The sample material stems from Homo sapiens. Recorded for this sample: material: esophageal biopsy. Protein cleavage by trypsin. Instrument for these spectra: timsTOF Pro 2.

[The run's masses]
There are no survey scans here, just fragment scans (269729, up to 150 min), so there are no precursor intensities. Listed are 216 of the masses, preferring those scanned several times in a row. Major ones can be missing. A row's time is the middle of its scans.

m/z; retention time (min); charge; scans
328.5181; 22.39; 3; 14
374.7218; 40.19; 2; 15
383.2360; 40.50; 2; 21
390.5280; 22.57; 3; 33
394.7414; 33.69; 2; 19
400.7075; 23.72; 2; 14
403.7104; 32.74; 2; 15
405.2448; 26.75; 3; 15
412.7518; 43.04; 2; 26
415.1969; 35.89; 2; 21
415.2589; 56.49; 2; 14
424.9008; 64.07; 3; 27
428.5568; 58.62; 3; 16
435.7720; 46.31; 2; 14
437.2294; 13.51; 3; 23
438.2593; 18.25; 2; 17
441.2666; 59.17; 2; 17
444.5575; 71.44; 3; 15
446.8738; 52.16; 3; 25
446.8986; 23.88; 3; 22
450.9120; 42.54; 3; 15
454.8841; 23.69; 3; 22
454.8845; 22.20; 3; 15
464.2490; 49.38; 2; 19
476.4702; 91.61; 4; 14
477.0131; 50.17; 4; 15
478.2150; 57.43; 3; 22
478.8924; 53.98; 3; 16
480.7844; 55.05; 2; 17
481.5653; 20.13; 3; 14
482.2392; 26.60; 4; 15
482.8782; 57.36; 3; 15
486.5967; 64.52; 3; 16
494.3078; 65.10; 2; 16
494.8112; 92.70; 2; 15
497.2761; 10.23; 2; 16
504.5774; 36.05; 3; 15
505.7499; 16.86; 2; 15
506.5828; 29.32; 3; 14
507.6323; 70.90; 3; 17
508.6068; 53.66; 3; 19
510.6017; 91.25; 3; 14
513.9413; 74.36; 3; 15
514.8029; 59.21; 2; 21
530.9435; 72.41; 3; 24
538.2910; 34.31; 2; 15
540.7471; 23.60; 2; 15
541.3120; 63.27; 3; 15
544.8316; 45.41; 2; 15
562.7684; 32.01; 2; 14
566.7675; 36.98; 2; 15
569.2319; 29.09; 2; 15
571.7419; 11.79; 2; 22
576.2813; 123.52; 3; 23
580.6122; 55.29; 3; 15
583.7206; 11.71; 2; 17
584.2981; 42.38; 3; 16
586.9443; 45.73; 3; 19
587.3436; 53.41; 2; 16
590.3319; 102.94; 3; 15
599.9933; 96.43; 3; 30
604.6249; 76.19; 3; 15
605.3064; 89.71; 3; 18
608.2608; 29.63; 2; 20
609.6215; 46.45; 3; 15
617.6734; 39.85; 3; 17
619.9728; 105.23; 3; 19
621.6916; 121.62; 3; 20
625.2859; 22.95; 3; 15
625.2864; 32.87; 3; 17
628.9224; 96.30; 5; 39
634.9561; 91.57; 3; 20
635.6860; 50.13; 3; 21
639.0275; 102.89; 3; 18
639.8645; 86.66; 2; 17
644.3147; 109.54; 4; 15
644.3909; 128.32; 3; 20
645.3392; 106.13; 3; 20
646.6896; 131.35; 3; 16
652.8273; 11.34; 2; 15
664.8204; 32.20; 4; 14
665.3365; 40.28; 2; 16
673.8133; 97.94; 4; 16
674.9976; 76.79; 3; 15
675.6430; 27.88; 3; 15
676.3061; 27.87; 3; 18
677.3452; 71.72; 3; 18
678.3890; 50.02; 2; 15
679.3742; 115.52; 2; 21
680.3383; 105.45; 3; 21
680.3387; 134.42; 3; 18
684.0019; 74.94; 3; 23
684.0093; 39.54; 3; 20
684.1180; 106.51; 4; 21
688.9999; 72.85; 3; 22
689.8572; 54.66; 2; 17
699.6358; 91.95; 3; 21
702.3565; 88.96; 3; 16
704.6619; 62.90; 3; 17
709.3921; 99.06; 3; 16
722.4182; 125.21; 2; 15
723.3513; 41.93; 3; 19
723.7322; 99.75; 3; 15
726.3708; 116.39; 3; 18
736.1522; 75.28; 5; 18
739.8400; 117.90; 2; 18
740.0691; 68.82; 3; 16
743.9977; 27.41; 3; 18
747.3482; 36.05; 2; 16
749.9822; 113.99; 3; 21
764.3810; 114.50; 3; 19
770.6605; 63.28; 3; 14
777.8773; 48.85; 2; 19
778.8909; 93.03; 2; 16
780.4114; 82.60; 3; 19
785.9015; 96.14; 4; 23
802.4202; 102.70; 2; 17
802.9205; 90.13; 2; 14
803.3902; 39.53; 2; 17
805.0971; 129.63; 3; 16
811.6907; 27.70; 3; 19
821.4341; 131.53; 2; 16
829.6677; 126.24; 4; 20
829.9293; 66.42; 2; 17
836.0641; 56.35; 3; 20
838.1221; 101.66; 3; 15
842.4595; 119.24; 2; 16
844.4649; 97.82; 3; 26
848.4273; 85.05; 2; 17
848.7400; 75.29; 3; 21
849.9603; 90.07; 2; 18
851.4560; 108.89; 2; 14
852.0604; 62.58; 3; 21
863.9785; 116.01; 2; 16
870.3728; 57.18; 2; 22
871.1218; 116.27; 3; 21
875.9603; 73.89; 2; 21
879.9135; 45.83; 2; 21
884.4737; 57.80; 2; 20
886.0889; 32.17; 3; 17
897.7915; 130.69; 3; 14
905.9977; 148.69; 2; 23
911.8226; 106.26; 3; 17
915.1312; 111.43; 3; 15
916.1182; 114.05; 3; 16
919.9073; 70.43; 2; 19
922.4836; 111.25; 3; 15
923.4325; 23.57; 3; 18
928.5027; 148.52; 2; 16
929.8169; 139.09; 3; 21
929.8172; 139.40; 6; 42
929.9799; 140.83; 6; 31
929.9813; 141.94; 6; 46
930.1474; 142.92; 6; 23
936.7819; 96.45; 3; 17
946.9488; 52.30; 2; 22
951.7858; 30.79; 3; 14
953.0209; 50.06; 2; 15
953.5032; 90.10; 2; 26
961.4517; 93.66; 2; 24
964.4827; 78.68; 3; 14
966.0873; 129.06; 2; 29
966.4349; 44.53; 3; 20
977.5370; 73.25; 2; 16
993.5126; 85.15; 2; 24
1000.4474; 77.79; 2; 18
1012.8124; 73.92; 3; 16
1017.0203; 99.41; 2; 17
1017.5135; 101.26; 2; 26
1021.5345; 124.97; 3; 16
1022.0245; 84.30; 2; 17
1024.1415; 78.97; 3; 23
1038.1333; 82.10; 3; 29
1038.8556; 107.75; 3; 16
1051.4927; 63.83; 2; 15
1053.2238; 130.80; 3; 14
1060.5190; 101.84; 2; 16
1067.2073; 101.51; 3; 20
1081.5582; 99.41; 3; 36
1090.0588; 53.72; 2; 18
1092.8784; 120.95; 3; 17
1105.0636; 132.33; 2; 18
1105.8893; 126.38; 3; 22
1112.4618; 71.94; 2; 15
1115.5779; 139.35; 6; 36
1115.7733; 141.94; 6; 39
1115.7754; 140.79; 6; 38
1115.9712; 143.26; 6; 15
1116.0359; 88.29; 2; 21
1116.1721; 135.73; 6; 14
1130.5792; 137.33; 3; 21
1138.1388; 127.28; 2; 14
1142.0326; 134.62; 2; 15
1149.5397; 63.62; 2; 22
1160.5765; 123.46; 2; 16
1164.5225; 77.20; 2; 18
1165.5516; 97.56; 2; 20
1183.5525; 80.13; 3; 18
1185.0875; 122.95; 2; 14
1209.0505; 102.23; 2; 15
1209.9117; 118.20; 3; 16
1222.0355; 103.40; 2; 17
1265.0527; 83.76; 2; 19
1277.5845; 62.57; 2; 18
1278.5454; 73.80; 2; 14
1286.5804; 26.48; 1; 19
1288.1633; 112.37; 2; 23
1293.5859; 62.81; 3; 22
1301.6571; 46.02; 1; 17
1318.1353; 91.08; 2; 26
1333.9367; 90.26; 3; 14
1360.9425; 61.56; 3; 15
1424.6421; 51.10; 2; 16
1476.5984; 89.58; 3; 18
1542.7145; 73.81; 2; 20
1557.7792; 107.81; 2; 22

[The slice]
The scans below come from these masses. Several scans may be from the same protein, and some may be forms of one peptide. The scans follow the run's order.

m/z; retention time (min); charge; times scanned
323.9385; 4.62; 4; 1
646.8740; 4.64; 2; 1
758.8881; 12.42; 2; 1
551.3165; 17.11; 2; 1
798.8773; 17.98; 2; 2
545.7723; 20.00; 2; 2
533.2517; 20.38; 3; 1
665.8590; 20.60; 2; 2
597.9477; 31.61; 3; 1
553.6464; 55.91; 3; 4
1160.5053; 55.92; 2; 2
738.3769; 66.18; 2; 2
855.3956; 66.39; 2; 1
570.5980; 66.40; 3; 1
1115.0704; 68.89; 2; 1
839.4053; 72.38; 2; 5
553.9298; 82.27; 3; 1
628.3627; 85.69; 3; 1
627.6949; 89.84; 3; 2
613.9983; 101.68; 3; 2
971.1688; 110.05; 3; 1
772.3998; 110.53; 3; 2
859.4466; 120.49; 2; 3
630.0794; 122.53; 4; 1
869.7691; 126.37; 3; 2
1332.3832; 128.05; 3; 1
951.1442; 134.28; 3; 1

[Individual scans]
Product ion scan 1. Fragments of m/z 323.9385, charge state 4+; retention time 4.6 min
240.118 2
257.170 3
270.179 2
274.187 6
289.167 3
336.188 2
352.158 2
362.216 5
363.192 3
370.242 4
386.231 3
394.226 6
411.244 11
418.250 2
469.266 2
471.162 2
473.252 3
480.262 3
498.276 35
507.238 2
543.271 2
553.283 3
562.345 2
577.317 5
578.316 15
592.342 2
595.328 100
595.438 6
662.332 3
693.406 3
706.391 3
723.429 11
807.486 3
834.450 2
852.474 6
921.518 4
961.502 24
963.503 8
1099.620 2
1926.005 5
Peak annotations: 274.187 (y2); 289.167 (y5-H2O++); 362.216 (y6++); 370.242 (KLQ internal); 394.226 (y3-NH3); 411.244 (y3); 480.262 (y4-H2O); 498.276 (y4); 577.317 (y5-H2O); 578.316 (y5-NH3); 595.328 (y5); 706.391 (y6-NH3); 723.429 (y6); 834.450 (y7-H2O); 852.474 (y7); 963.503 (y8-NH3)
Putative peptide: AKLQEKPSHVR
Confidence: near certain
Lower-ranked matches: n/a
Protein: Serine protease inhibitor Kazal-type 5 (SPINK5, Q9NQ38)

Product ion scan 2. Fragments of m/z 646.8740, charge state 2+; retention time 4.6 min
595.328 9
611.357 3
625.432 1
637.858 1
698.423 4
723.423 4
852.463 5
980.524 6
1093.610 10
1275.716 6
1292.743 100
The same neutral mass as scan 1, in a different charge state and at about the same time. Shared peaks include scan 1's y5, y6 and y7.
Peak annotations: 595.328 (y5); 611.357 (y10++); 698.423 (b6); 723.423 (y6); 852.463 (y7); 980.524 (y8); 1093.610 (y9); 1292.743 (precursor)
Putative peptide: AKLQEKPSHVR
Confidence: near certain
Lower-ranked matches: n/a
Protein: Serine protease inhibitor Kazal-type 5 (SPINK5, Q9NQ38)

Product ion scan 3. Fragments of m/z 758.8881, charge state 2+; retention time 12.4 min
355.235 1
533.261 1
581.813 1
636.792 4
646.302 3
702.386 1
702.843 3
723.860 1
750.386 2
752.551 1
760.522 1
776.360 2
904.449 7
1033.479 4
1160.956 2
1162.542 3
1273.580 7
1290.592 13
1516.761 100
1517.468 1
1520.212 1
Peak annotations: 355.235 (b3); 533.261 (y4); 636.792 (y10-H2O++); 776.360 (y6); 904.449 (y7); 1033.479 (y8); 1162.542 (y9); 1273.580 (y10-NH3); 1290.592 (y10); 1516.761 (precursor)
Putative peptide: LIQEEKENTEQR
Confidence: near certain
Lower-ranked matches: n/a
Protein: Liprin-alpha-1 (PPFIA1, Q13136)

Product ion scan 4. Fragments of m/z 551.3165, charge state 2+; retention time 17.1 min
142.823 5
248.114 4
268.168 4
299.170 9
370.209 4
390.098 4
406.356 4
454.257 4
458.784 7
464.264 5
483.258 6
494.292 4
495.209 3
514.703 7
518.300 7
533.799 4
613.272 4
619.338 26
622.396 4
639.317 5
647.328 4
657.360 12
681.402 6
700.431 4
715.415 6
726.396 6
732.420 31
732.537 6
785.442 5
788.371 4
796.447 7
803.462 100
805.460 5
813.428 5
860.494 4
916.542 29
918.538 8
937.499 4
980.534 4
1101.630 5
Peak annotations: 299.170 (b3); 370.209 (b4); 494.292 (y9++); 619.338 (y5); 732.420 (y6); 785.442 (y7-H2O); 803.462 (y7); 916.542 (y8); 937.499 (b9-H2O)
Putative peptide: NAIAITNKEK
Confidence: near certain
Lower-ranked matches: n/a
Protein: Isoform 2 of Stromal membrane-associated protein 1 (SMAP1, Q8IYB5-2) (or a close relative)

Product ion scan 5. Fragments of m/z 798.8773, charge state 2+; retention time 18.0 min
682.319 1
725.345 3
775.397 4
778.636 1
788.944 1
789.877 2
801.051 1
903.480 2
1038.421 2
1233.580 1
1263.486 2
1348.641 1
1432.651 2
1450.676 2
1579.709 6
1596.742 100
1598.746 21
Peak annotations: 725.345 (y13++); 775.397 (y7); 789.877 (precursor-H2O++); 903.480 (y8); 1038.421 (b9); 1432.651 (b13-H2O); 1596.742 (precursor)
Putative peptide: FSEENSKTDQNLGK
Confidence: very likely
Lower-ranked matches: n/a
Protein: Serine protease inhibitor Kazal-type 5 (SPINK5, Q9NQ38)

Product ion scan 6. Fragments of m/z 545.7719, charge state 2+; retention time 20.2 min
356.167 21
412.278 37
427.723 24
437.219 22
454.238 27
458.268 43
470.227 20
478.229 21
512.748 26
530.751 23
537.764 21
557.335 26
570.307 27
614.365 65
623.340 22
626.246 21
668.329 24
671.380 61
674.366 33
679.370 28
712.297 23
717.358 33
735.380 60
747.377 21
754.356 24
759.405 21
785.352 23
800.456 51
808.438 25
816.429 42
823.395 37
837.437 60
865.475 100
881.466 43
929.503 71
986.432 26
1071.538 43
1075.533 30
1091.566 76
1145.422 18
Peak annotations: -
Putative peptide: no peptide assigned

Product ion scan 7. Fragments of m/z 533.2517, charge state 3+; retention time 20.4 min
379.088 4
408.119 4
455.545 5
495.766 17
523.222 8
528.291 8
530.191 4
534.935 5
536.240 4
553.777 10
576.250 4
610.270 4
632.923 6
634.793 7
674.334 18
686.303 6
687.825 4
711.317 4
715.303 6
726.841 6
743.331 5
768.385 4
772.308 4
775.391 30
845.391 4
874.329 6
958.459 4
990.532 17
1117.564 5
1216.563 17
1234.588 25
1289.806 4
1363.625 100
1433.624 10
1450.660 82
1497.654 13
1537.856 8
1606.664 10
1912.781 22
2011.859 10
Peak annotations: 495.766 (y9++); 674.334 (y6); 775.391 (y7); 990.532 (y9); 1216.563 (y11-H2O); 1234.588 (y11); 1363.625 (y12); 1433.624 (b13-H2O); 1450.660 (y13)
Putative peptide: FSEEN[+0.9840]SKTDQNLGK
Confidence: toss-up
Lower-ranked matches: FSEENSKTDQNLGK picked at isotope +1 [long shot]
Either deamidation, or the instrument picked a heavier isotope.
Protein: Serine protease inhibitor Kazal-type 5 (SPINK5, Q9NQ38), if the peptide is right

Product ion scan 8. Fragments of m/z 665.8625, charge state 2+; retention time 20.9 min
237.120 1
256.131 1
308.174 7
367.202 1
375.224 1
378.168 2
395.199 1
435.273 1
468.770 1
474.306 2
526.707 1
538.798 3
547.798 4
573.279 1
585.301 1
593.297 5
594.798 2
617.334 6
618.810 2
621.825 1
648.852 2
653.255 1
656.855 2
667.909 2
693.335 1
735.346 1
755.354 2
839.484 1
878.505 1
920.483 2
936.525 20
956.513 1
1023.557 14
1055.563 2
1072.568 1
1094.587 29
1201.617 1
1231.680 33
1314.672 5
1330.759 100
Peak annotations: 256.131 (ASP internal); 308.174 (b3); 395.199 (b4); 435.273 (HVVV internal); 468.770 (y8++); 474.306 (y4); 538.798 (y10-H2O++); 547.798 (y10++); 656.855 (precursor-H2O++); 839.484 (y7); 936.525 (y8); 956.513 (b9); 1023.557 (y9); 1055.563 (b10); 1094.587 (y10)
Putative peptide: VHASPEHVVVTR
Confidence: near certain
Lower-ranked matches: n/a
Protein: Inter-alpha-trypsin inhibitor heavy chain H4 (ITIH4, Q14624)

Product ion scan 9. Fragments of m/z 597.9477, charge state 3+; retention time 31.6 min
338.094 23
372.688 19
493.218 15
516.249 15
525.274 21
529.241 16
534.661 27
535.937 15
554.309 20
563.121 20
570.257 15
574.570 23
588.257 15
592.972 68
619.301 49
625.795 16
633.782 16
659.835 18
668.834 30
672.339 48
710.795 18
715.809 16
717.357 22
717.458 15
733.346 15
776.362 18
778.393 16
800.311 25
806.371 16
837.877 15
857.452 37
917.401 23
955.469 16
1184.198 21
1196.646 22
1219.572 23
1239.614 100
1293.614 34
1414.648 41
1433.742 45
Peak annotations: 525.274 (y4); 619.301 (y11++); 659.835 (y12-H2O++); 668.834 (y12++); 672.339 (y5); 715.809 (b13++); 717.357 (y13++); 857.452 (y7); 955.469 (y8-NH3); 1219.572 (y11-H2O); 1433.742 (y13)
Putative peptide: ENDPVHGADGKFYTNK
Confidence: very likely
Lower-ranked matches: n/a
Protein: Serine protease inhibitor Kazal-type 5 (SPINK5, Q9NQ38)

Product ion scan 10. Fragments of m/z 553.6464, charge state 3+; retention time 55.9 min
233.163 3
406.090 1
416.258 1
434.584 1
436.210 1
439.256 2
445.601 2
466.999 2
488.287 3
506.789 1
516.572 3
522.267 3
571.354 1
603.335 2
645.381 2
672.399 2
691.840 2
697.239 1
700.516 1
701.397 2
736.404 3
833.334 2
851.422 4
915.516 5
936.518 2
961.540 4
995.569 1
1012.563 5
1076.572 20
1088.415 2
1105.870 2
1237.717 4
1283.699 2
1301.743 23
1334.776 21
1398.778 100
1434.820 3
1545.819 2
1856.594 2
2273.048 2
Peak annotations: 233.163 (a2); 522.267 (y4); 571.354 (y5-CH4SO); 672.399 (y6-CH4SO); 736.404 (y6); 851.422 (y7); 915.516 (y8-CH4SO); 1076.572 (y9); 1237.717 (y11-CH4SO); 1283.699 (y11-H2O); 1301.743 (y11); 1334.776 (y12-CH4SO); 1398.778 (y12); 1545.819 (y13)
Putative peptide: LFPPKPKDTLM[+15.9949]ISR
Confidence: near certain
Lower-ranked matches: n/a
Protein: Immunoglobulin gamma-1 heavy chain (P0DOX5) (or a close relative)

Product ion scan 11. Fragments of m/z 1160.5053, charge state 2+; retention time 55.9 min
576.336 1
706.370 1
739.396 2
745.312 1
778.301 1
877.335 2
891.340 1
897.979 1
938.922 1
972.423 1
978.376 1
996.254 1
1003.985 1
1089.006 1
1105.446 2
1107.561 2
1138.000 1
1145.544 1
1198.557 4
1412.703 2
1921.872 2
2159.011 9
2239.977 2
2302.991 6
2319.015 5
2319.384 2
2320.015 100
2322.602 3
Peak annotations: 576.336 (y6); 739.396 (y7); 1105.446 (b10-NH3); 1198.557 (y12); 1412.703 (y14); 2320.015 (precursor)
Putative peptide: SYNDGNQETLN[+0.9840]GDATYSSLAAK
Confidence: toss-up
Lower-ranked matches: n/a
Protein: Isoform 9 of Sorbin and SH3 domain-containing protein 2 (SORBS2, O94875-9) (or a close relative), if the peptide is right

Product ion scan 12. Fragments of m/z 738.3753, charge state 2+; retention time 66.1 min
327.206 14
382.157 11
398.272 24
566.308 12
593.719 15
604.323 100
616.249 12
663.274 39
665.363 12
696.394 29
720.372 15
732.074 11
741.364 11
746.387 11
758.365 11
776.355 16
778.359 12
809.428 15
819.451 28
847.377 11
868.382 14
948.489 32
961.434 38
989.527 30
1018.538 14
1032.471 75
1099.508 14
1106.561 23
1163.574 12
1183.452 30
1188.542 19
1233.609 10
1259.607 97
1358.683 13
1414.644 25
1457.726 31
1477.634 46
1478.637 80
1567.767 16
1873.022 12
Peak annotations: -
Putative peptide: none found

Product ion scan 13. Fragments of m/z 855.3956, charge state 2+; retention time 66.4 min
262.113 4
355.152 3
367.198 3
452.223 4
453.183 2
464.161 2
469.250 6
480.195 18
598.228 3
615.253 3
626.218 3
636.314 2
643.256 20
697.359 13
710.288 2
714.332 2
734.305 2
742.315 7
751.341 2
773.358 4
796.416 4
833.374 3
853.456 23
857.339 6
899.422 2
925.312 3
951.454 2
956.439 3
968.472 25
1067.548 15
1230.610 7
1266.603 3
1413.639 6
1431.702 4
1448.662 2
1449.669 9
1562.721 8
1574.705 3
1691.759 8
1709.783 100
Peak annotations: 452.223 (y4-NH3); 469.250 (y4); 480.195 (b3); 615.253 (a4); 626.218 (b4-NH3); 643.256 (b4); 697.359 (y6); 742.315 (b5); 773.358 (y13-NH3++); 796.416 (y7); 853.456 (y8); 857.339 (b6); 951.454 (y9-NH3); 968.472 (y9); 1067.548 (y10); 1230.610 (y11); 1448.662 (y12); 1562.721 (y13); 1709.783 (precursor)
Putative peptide: FNW[+31.9898]YVDGVEVHNAK
Confidence: very likely
Lower-ranked matches: n/a
Protein: Immunoglobulin gamma-1 heavy chain (P0DOX5) (or a close relative)

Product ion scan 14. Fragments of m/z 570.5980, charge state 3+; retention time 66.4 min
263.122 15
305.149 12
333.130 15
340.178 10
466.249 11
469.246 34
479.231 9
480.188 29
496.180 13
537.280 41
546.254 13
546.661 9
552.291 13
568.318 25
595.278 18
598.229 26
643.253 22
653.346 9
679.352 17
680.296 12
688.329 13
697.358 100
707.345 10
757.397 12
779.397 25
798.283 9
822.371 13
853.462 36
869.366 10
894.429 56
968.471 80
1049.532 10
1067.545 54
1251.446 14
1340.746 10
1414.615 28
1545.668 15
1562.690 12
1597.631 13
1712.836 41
The same neutral mass as scan 13, at another charge and at about the same time. The peaks in common include that scan's b3, b4, y4, y6, y8, y9 and y10.
Peak annotations: 340.178 (y6-H2O++); 469.246 (y4); 480.188 (b3); 496.180 (NW[+31.9898]Y internal); 568.318 (y5); 643.253 (b4); 679.352 (y6-H2O); 697.358 (y6); 779.397 (y7-NH3); 853.462 (y8); 968.471 (y9); 1049.532 (y10-H2O); 1067.545 (y10); 1545.668 (b13-H2O)
Putative peptide: FNW[+31.9898]YVDGVEVHNAK
Confidence: very likely
Lower-ranked matches: n/a
Protein: Immunoglobulin gamma-1 heavy chain (P0DOX5) (or a close relative)

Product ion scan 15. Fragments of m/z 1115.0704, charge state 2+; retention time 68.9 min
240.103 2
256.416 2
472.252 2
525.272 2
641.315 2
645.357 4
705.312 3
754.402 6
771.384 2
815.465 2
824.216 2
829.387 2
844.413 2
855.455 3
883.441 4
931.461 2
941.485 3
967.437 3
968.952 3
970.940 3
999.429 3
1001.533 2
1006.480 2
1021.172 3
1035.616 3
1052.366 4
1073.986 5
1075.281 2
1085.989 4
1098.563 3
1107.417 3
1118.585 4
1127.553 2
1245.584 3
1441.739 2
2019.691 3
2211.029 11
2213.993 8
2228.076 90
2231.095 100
Peak annotations: 641.315 (b6); 645.357 (y5); 754.402 (b7); 815.465 (y7); 883.441 (b8); 1001.533 (y9); 1098.563 (y10-H2O); 1245.584 (y11)
Putative peptide: LQEQAALETEDGEGLQQTLR
Confidence: very likely
Lower-ranked matches: n/a
Protein: Rootletin (CROCC, Q5TZA2)

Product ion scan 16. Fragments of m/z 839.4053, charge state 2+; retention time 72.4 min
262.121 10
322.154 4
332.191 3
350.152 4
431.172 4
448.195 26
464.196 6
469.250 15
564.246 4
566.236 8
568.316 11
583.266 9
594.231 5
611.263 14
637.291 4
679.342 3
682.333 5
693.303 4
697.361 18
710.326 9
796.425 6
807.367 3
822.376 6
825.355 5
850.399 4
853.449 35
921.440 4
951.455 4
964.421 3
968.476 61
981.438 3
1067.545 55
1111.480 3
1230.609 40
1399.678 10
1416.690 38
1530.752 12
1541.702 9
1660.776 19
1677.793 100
Relative to scan 14, this peptide measures about 31.98 Da lighter. The peaks in common include scan 14's y4, y5, y6, y8, y9 and y10. Shifted by that mass: that scan's b4 to 611.263.
Peak annotations: 262.121 (b2); 332.191 (y3); 431.172 (b3-NH3); 448.195 (b3); 469.250 (y4); 564.246 (WYVD internal); 568.316 (y5); 583.266 (a4); 594.231 (b4-NH3); 611.263 (b4); 679.342 (y6-H2O); 682.333 (a5); 693.303 (b5-NH3); 697.361 (y6); 710.326 (b5); 796.425 (y7); 825.355 (b6); 853.449 (y8); 951.455 (y9-NH3); 964.421 (b8-NH3); 968.476 (y9); 981.438 (b8); 1067.545 (y10); 1230.609 (y11); 1416.690 (y12); 1677.793 (precursor)
Putative peptide: FNWYVDGVEVHNAK
Confidence: near certain
Lower-ranked matches: n/a
Protein: Immunoglobulin gamma-1 heavy chain (P0DOX5) (or a close relative)

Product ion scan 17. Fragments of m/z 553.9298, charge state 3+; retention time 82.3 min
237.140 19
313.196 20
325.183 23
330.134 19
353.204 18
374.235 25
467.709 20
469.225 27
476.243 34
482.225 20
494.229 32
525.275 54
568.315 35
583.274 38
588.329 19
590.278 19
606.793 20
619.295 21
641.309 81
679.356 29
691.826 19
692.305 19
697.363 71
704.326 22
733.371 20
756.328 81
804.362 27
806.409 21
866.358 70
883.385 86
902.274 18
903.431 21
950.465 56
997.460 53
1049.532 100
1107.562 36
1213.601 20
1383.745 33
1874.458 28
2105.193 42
Peak annotations: 525.275 (y10++); 568.315 (y5); 606.793 (y11++); 679.356 (y6-H2O); 697.363 (y6); 950.465 (y9); 1049.532 (y10)
Putative peptide: FNWYVD[-18.0106]GVEVHNAK
Confidence: long shot
Lower-ranked matches: n/a
Protein: Immunoglobulin gamma-1 heavy chain (P0DOX5) (or a close relative), if the peptide is right

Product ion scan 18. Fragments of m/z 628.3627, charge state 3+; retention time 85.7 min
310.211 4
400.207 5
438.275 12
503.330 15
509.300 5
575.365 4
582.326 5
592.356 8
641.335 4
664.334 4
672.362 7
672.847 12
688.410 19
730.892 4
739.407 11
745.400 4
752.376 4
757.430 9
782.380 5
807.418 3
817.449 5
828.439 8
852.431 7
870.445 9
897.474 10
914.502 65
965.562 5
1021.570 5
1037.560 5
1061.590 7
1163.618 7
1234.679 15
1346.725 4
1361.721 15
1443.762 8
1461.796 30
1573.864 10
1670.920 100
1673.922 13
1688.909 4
Peak annotations: 310.211 (b3); 503.330 (y4); 672.362 (y12-H2O++); 672.847 (y12-NH3++); 688.410 (y6); 730.892 (y13++); 817.449 (y7); 897.474 (y8-NH3); 914.502 (y8); 1361.721 (y12); 1443.762 (y13-NH3); 1461.796 (b14-H2O); 1573.864 (y14); 1670.920 (y15)
Putative peptide: LVPLVQATFPENAVTKR
Confidence: near certain
Lower-ranked matches: n/a
Protein: Ankyrin-1 (ANK1, P16157)

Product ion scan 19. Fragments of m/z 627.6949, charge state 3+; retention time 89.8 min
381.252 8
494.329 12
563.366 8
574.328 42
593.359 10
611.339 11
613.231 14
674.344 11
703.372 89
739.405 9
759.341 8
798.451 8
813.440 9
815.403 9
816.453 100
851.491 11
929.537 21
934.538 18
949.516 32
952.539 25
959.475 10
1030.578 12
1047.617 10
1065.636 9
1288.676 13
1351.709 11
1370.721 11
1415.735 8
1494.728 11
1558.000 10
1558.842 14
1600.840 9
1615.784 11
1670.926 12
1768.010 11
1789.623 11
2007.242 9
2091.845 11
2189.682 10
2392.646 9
Peak annotations: 494.329 (b5); 574.328 (y5); 703.372 (y6); 798.451 (y7-H2O); 816.453 (y7); 851.491 (b9); 929.537 (y8); 934.538 (b10-H2O); 952.539 (b10); 1030.578 (y9); 1047.617 (b11-H2O); 1065.636 (b11); 1288.676 (y12); 1370.721 (y13-NH3); 1670.926 (y16); 1768.010 (y17)
Putative peptide: LPLAVVGSNTIIEVNGKR[+0.9840]
Confidence: toss-up
Lower-ranked matches: LPLAVVGSNTIIEVN[+0.9840]GKR [long shot]
The site of the modification is ambiguous.
Protein: Septin-7 (SEPTIN7, Q16181)

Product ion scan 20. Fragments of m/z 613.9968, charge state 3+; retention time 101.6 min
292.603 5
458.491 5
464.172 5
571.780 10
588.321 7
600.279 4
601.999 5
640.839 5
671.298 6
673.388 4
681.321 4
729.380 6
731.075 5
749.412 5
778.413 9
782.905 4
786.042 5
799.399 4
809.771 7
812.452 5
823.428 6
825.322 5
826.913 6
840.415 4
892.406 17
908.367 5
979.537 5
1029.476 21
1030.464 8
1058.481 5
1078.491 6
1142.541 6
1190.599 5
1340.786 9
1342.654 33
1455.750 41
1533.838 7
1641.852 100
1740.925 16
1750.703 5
Peak annotations: 571.780 (y9++); 892.406 (y7); 1029.476 (y8); 1142.541 (y9); 1342.654 (y11); 1455.750 (y12); 1641.852 (y14); 1740.925 (y15)
Putative peptide: VVSVLTVLHQDW[+31.9898]LNGK
Confidence: long shot
Lower-ranked matches: n/a
Protein: Immunoglobulin gamma-1 heavy chain (P0DOX5) (or a close relative), if the peptide is right

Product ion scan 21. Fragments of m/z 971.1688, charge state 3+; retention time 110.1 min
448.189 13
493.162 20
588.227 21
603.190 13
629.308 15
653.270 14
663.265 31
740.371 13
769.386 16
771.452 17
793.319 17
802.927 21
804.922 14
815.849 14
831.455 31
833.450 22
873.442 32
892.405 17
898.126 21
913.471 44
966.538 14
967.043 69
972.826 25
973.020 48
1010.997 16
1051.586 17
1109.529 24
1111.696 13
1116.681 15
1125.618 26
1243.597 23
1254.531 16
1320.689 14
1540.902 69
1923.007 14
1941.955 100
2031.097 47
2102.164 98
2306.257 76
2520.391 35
Peak annotations: 493.162 (b4); 588.227 (b5-H2O); 663.265 (b6); 966.538 (y17++); 1051.586 (y19++); 1254.531 (b11-H2O); 1540.902 (y14); 2102.164 (y19); 2306.257 (y21); 2520.391 (y23)
Putative peptide: DM[+15.9949]ETIGFAVYEVPPELVGQPAVHLKR
Confidence: very likely
Lower-ranked matches: n/a
Protein: Calpain-1 catalytic subunit (CAPN1, P07384)

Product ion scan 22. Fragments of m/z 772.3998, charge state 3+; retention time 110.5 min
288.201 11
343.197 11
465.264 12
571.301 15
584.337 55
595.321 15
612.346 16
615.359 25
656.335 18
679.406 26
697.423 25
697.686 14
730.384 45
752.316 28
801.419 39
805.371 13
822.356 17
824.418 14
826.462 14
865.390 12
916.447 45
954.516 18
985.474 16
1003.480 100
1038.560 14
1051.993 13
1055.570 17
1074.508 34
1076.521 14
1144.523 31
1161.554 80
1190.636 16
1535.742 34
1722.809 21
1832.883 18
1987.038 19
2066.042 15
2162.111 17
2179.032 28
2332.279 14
Peak annotations: 288.201 (y2); 343.197 (b3); 584.337 (b5); 615.359 (y5); 679.406 (b6-H2O); 697.423 (b6); 730.384 (y6); 801.419 (y7); 826.462 (b7); 916.447 (y8); 954.516 (b8); 985.474 (y9-H2O); 1003.480 (y9); 1038.560 (b9-NH3); 1055.570 (b9); 1074.508 (y10); 1144.523 (y11-NH3); 1161.554 (y11)
Putative peptide: TIQQLLEQTVSASDADQQALR
Confidence: near certain
Lower-ranked matches: n/a
Protein: Inter-alpha-trypsin inhibitor heavy chain H4 (ITIH4, Q14624)

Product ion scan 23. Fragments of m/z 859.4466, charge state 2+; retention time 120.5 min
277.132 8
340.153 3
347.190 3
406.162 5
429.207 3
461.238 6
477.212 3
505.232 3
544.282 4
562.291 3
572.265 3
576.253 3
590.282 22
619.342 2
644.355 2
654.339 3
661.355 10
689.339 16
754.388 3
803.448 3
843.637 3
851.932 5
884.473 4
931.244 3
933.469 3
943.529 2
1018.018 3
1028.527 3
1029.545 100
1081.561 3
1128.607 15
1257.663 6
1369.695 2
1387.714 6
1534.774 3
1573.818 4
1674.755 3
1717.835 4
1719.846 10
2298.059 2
Peak annotations: 347.190 (y3); 406.162 (FEE internal); 461.238 (b4); 572.265 (b5-H2O); 590.282 (b5); 661.355 (a6); 689.339 (b6); 803.448 (y7); 1028.527 (b9); 1029.545 (y9); 1128.607 (y10); 1257.663 (y11); 1369.695 (y12-NH3)
Putative peptide: ALFEEVPELLTEAEK
Confidence: very likely
Lower-ranked matches: n/a
Protein: Bifunctional purine biosynthesis protein ATIC (ATIC, P31939)

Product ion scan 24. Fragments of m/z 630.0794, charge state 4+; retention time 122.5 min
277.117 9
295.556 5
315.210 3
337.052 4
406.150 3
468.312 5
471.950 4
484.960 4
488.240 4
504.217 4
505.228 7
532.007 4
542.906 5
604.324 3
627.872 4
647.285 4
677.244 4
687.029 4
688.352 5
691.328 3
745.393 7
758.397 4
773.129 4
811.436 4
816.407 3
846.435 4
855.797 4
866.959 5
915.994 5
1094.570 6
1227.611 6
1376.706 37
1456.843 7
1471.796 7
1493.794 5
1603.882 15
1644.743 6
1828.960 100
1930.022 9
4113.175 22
Peak annotations: 277.117 (FE internal); 505.228 (FEEV internal); 745.393 (y12++); 1376.706 (y11); 1471.796 (y12-H2O); 1828.960 (y15)
Putative peptide: ALFEEVPELLTEAEKKEWVEK
Confidence: toss-up
Lower-ranked matches: n/a
Protein: Bifunctional purine biosynthesis protein ATIC (ATIC, P31939), if the peptide is right

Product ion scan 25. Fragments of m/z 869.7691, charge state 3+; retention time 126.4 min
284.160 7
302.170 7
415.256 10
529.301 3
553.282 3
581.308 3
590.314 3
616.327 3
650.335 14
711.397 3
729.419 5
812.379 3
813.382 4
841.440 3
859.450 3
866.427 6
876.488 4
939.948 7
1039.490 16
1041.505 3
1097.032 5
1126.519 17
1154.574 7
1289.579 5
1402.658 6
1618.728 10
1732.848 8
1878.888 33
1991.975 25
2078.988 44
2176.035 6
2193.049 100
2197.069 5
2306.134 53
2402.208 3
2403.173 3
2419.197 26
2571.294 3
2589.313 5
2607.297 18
Peak annotations: 284.160 (b3-H2O); 302.170 (b3); 415.256 (b4); 529.301 (b5); 553.282 (y5); 616.327 (b6); 650.335 (y6); 711.397 (b7-H2O); 729.419 (b7); 813.382 (y7); 859.450 (b8-NH3); 866.427 (y15++); 876.488 (b8); 939.948 (y16++); 1039.490 (y9); 1097.032 (y19++); 1126.519 (y10); 1289.579 (y11); 1402.658 (y12); 1618.728 (y14); 1878.888 (y16); 1991.975 (y17); 2078.988 (y18); 2176.035 (y19-NH3); 2193.049 (y19); 2306.134 (y20); 2402.208 (y21-NH3); 2419.197 (y21); 2607.297 (precursor)
Putative peptide: STLINSLFLTDLYSPEYPGPSHR
Confidence: near certain
Lower-ranked matches: n/a
Protein: Septin-7 (SEPTIN7, Q16181)

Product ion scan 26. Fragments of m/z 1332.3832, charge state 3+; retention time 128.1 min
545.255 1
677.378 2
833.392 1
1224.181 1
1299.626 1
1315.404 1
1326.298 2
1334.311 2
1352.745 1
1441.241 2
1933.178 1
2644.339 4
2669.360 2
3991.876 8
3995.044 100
Peak annotations: 1352.745 (y14); 1441.241 (y29++); 2669.360 (y27)
Putative peptide: LEVSVDGLTLSPDPEERPGAEGAPLLPPPLPPPSPPGSGR
Confidence: long shot
Lower-ranked matches: MERPWGAADGLSRWPHGLGLLLLLQLLPPSTLSQDR picked at isotope +1 [long shot]
Different peptides fit this precursor.
Protein: Golgi resident protein GCP60 (ACBD3, Q9H3P7), if the peptide is right

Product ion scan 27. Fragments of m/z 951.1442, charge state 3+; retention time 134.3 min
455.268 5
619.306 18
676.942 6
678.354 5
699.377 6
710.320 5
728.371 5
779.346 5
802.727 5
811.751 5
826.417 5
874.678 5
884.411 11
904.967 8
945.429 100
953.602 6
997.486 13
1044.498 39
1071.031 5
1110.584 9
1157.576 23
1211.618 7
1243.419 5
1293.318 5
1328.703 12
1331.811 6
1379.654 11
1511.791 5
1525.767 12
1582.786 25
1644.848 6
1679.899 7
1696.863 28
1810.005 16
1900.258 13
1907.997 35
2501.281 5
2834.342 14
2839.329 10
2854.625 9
Peak annotations: 455.268 (b4); 884.411 (b8); 997.486 (b9); 1110.584 (b10); 1211.618 (b11); 1525.767 (b13); 1582.786 (b14); 1907.997 (b17)
Putative peptide: NIQVDEANLLTWQGLIVPDNPPYNK
Confidence: very likely
Lower-ranked matches: n/a
Protein: Ubiquitin-conjugating enzyme E2 L5 (UBE2L5, A0A1B0GUS4)

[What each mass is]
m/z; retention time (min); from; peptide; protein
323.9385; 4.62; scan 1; AKLQEKPSHVR; SPINK5
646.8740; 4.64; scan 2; AKLQEKPSHVR; SPINK5
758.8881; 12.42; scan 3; LIQEEKENTEQR; PPFIA1
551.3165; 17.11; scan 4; NAIAITNKEK; SMAP1 (or a close relative)
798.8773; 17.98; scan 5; FSEENSKTDQNLGK; SPINK5
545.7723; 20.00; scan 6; unknown; -
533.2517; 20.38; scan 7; FSEEN[+0.9840]SKTDQNLGK (uncertain); SPINK5, if the peptide is right
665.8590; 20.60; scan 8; VHASPEHVVVTR; ITIH4
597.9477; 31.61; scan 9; ENDPVHGADGKFYTNK; SPINK5
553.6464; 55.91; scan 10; LFPPKPKDTLM[+15.9949]ISR; Immunoglobulin gamma-1 heavy chain (P0DOX5) (or a close relative)
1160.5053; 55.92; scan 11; SYNDGNQETLN[+0.9840]GDATYSSLAAK (uncertain); SORBS2 (or a close relative), if the peptide is right
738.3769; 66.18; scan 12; unknown; -
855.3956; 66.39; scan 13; FNW[+31.9898]YVDGVEVHNAK; Immunoglobulin gamma-1 heavy chain (P0DOX5) (or a close relative)
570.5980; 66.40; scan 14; FNW[+31.9898]YVDGVEVHNAK; Immunoglobulin gamma-1 heavy chain (P0DOX5) (or a close relative)
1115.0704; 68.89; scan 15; LQEQAALETEDGEGLQQTLR; CROCC
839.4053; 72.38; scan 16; FNWYVDGVEVHNAK; Immunoglobulin gamma-1 heavy chain (P0DOX5) (or a close relative)
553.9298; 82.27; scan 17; FNWYVD[-18.0106]GVEVHNAK (only a guess); Immunoglobulin gamma-1 heavy chain (P0DOX5) (or a close relative), if the peptide is right
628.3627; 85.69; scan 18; LVPLVQATFPENAVTKR; ANK1
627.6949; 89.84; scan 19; LPLAVVGSNTIIEVNGKR[+0.9840] (site uncertain); SEPTIN7
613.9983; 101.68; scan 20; VVSVLTVLHQDW[+31.9898]LNGK (only a guess); Immunoglobulin gamma-1 heavy chain (P0DOX5) (or a close relative), if the peptide is right
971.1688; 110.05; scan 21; DM[+15.9949]ETIGFAVYEVPPELVGQPAVHLKR; CAPN1
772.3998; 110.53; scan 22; TIQQLLEQTVSASDADQQALR; ITIH4
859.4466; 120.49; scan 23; ALFEEVPELLTEAEK; ATIC
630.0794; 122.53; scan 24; ALFEEVPELLTEAEKKEWVEK (uncertain); ATIC, if the peptide is right
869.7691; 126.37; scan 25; STLINSLFLTDLYSPEYPGPSHR; SEPTIN7
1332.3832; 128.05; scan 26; LEVSVDGLTLSPDPEERPGAEGAPLLPPPLPPPSPPGSGR (only a guess); ACBD3, if the peptide is right
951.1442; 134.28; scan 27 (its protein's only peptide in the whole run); NIQVDEANLLTWQGLIVPDNPPYNK; UBE2L5 (rests on one peptide)

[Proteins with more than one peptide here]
- Scans 1, 2, 5 and 9: 3 peptides of Serine protease inhibitor Kazal-type 5 (SPINK5, Q9NQ38). These scans cover residues 269-282, 933-948 and 964-974 of its 1064 residues. Scan 7 may belong here too.
- Scans 8 and 22: 2 peptides of Inter-alpha-trypsin inhibitor heavy chain H4 (ITIH4, Q14624). These scans cover residues 552-572 and 794-805 of its 930 residues.
- Scans 10, 13, 14 and 16: 2 peptides of Immunoglobulin gamma-1 heavy chain (P0DOX5). These scans cover residues 244-257 and 277-290 of its 449 residues. Each could also come from a close relative. Scans 17 and 20 may belong here too.
- Scans 19 and 25: 2 peptides of Septin-7 (SEPTIN7, Q16181). These scans cover residues 64-86 and 244-261 of its 437 residues.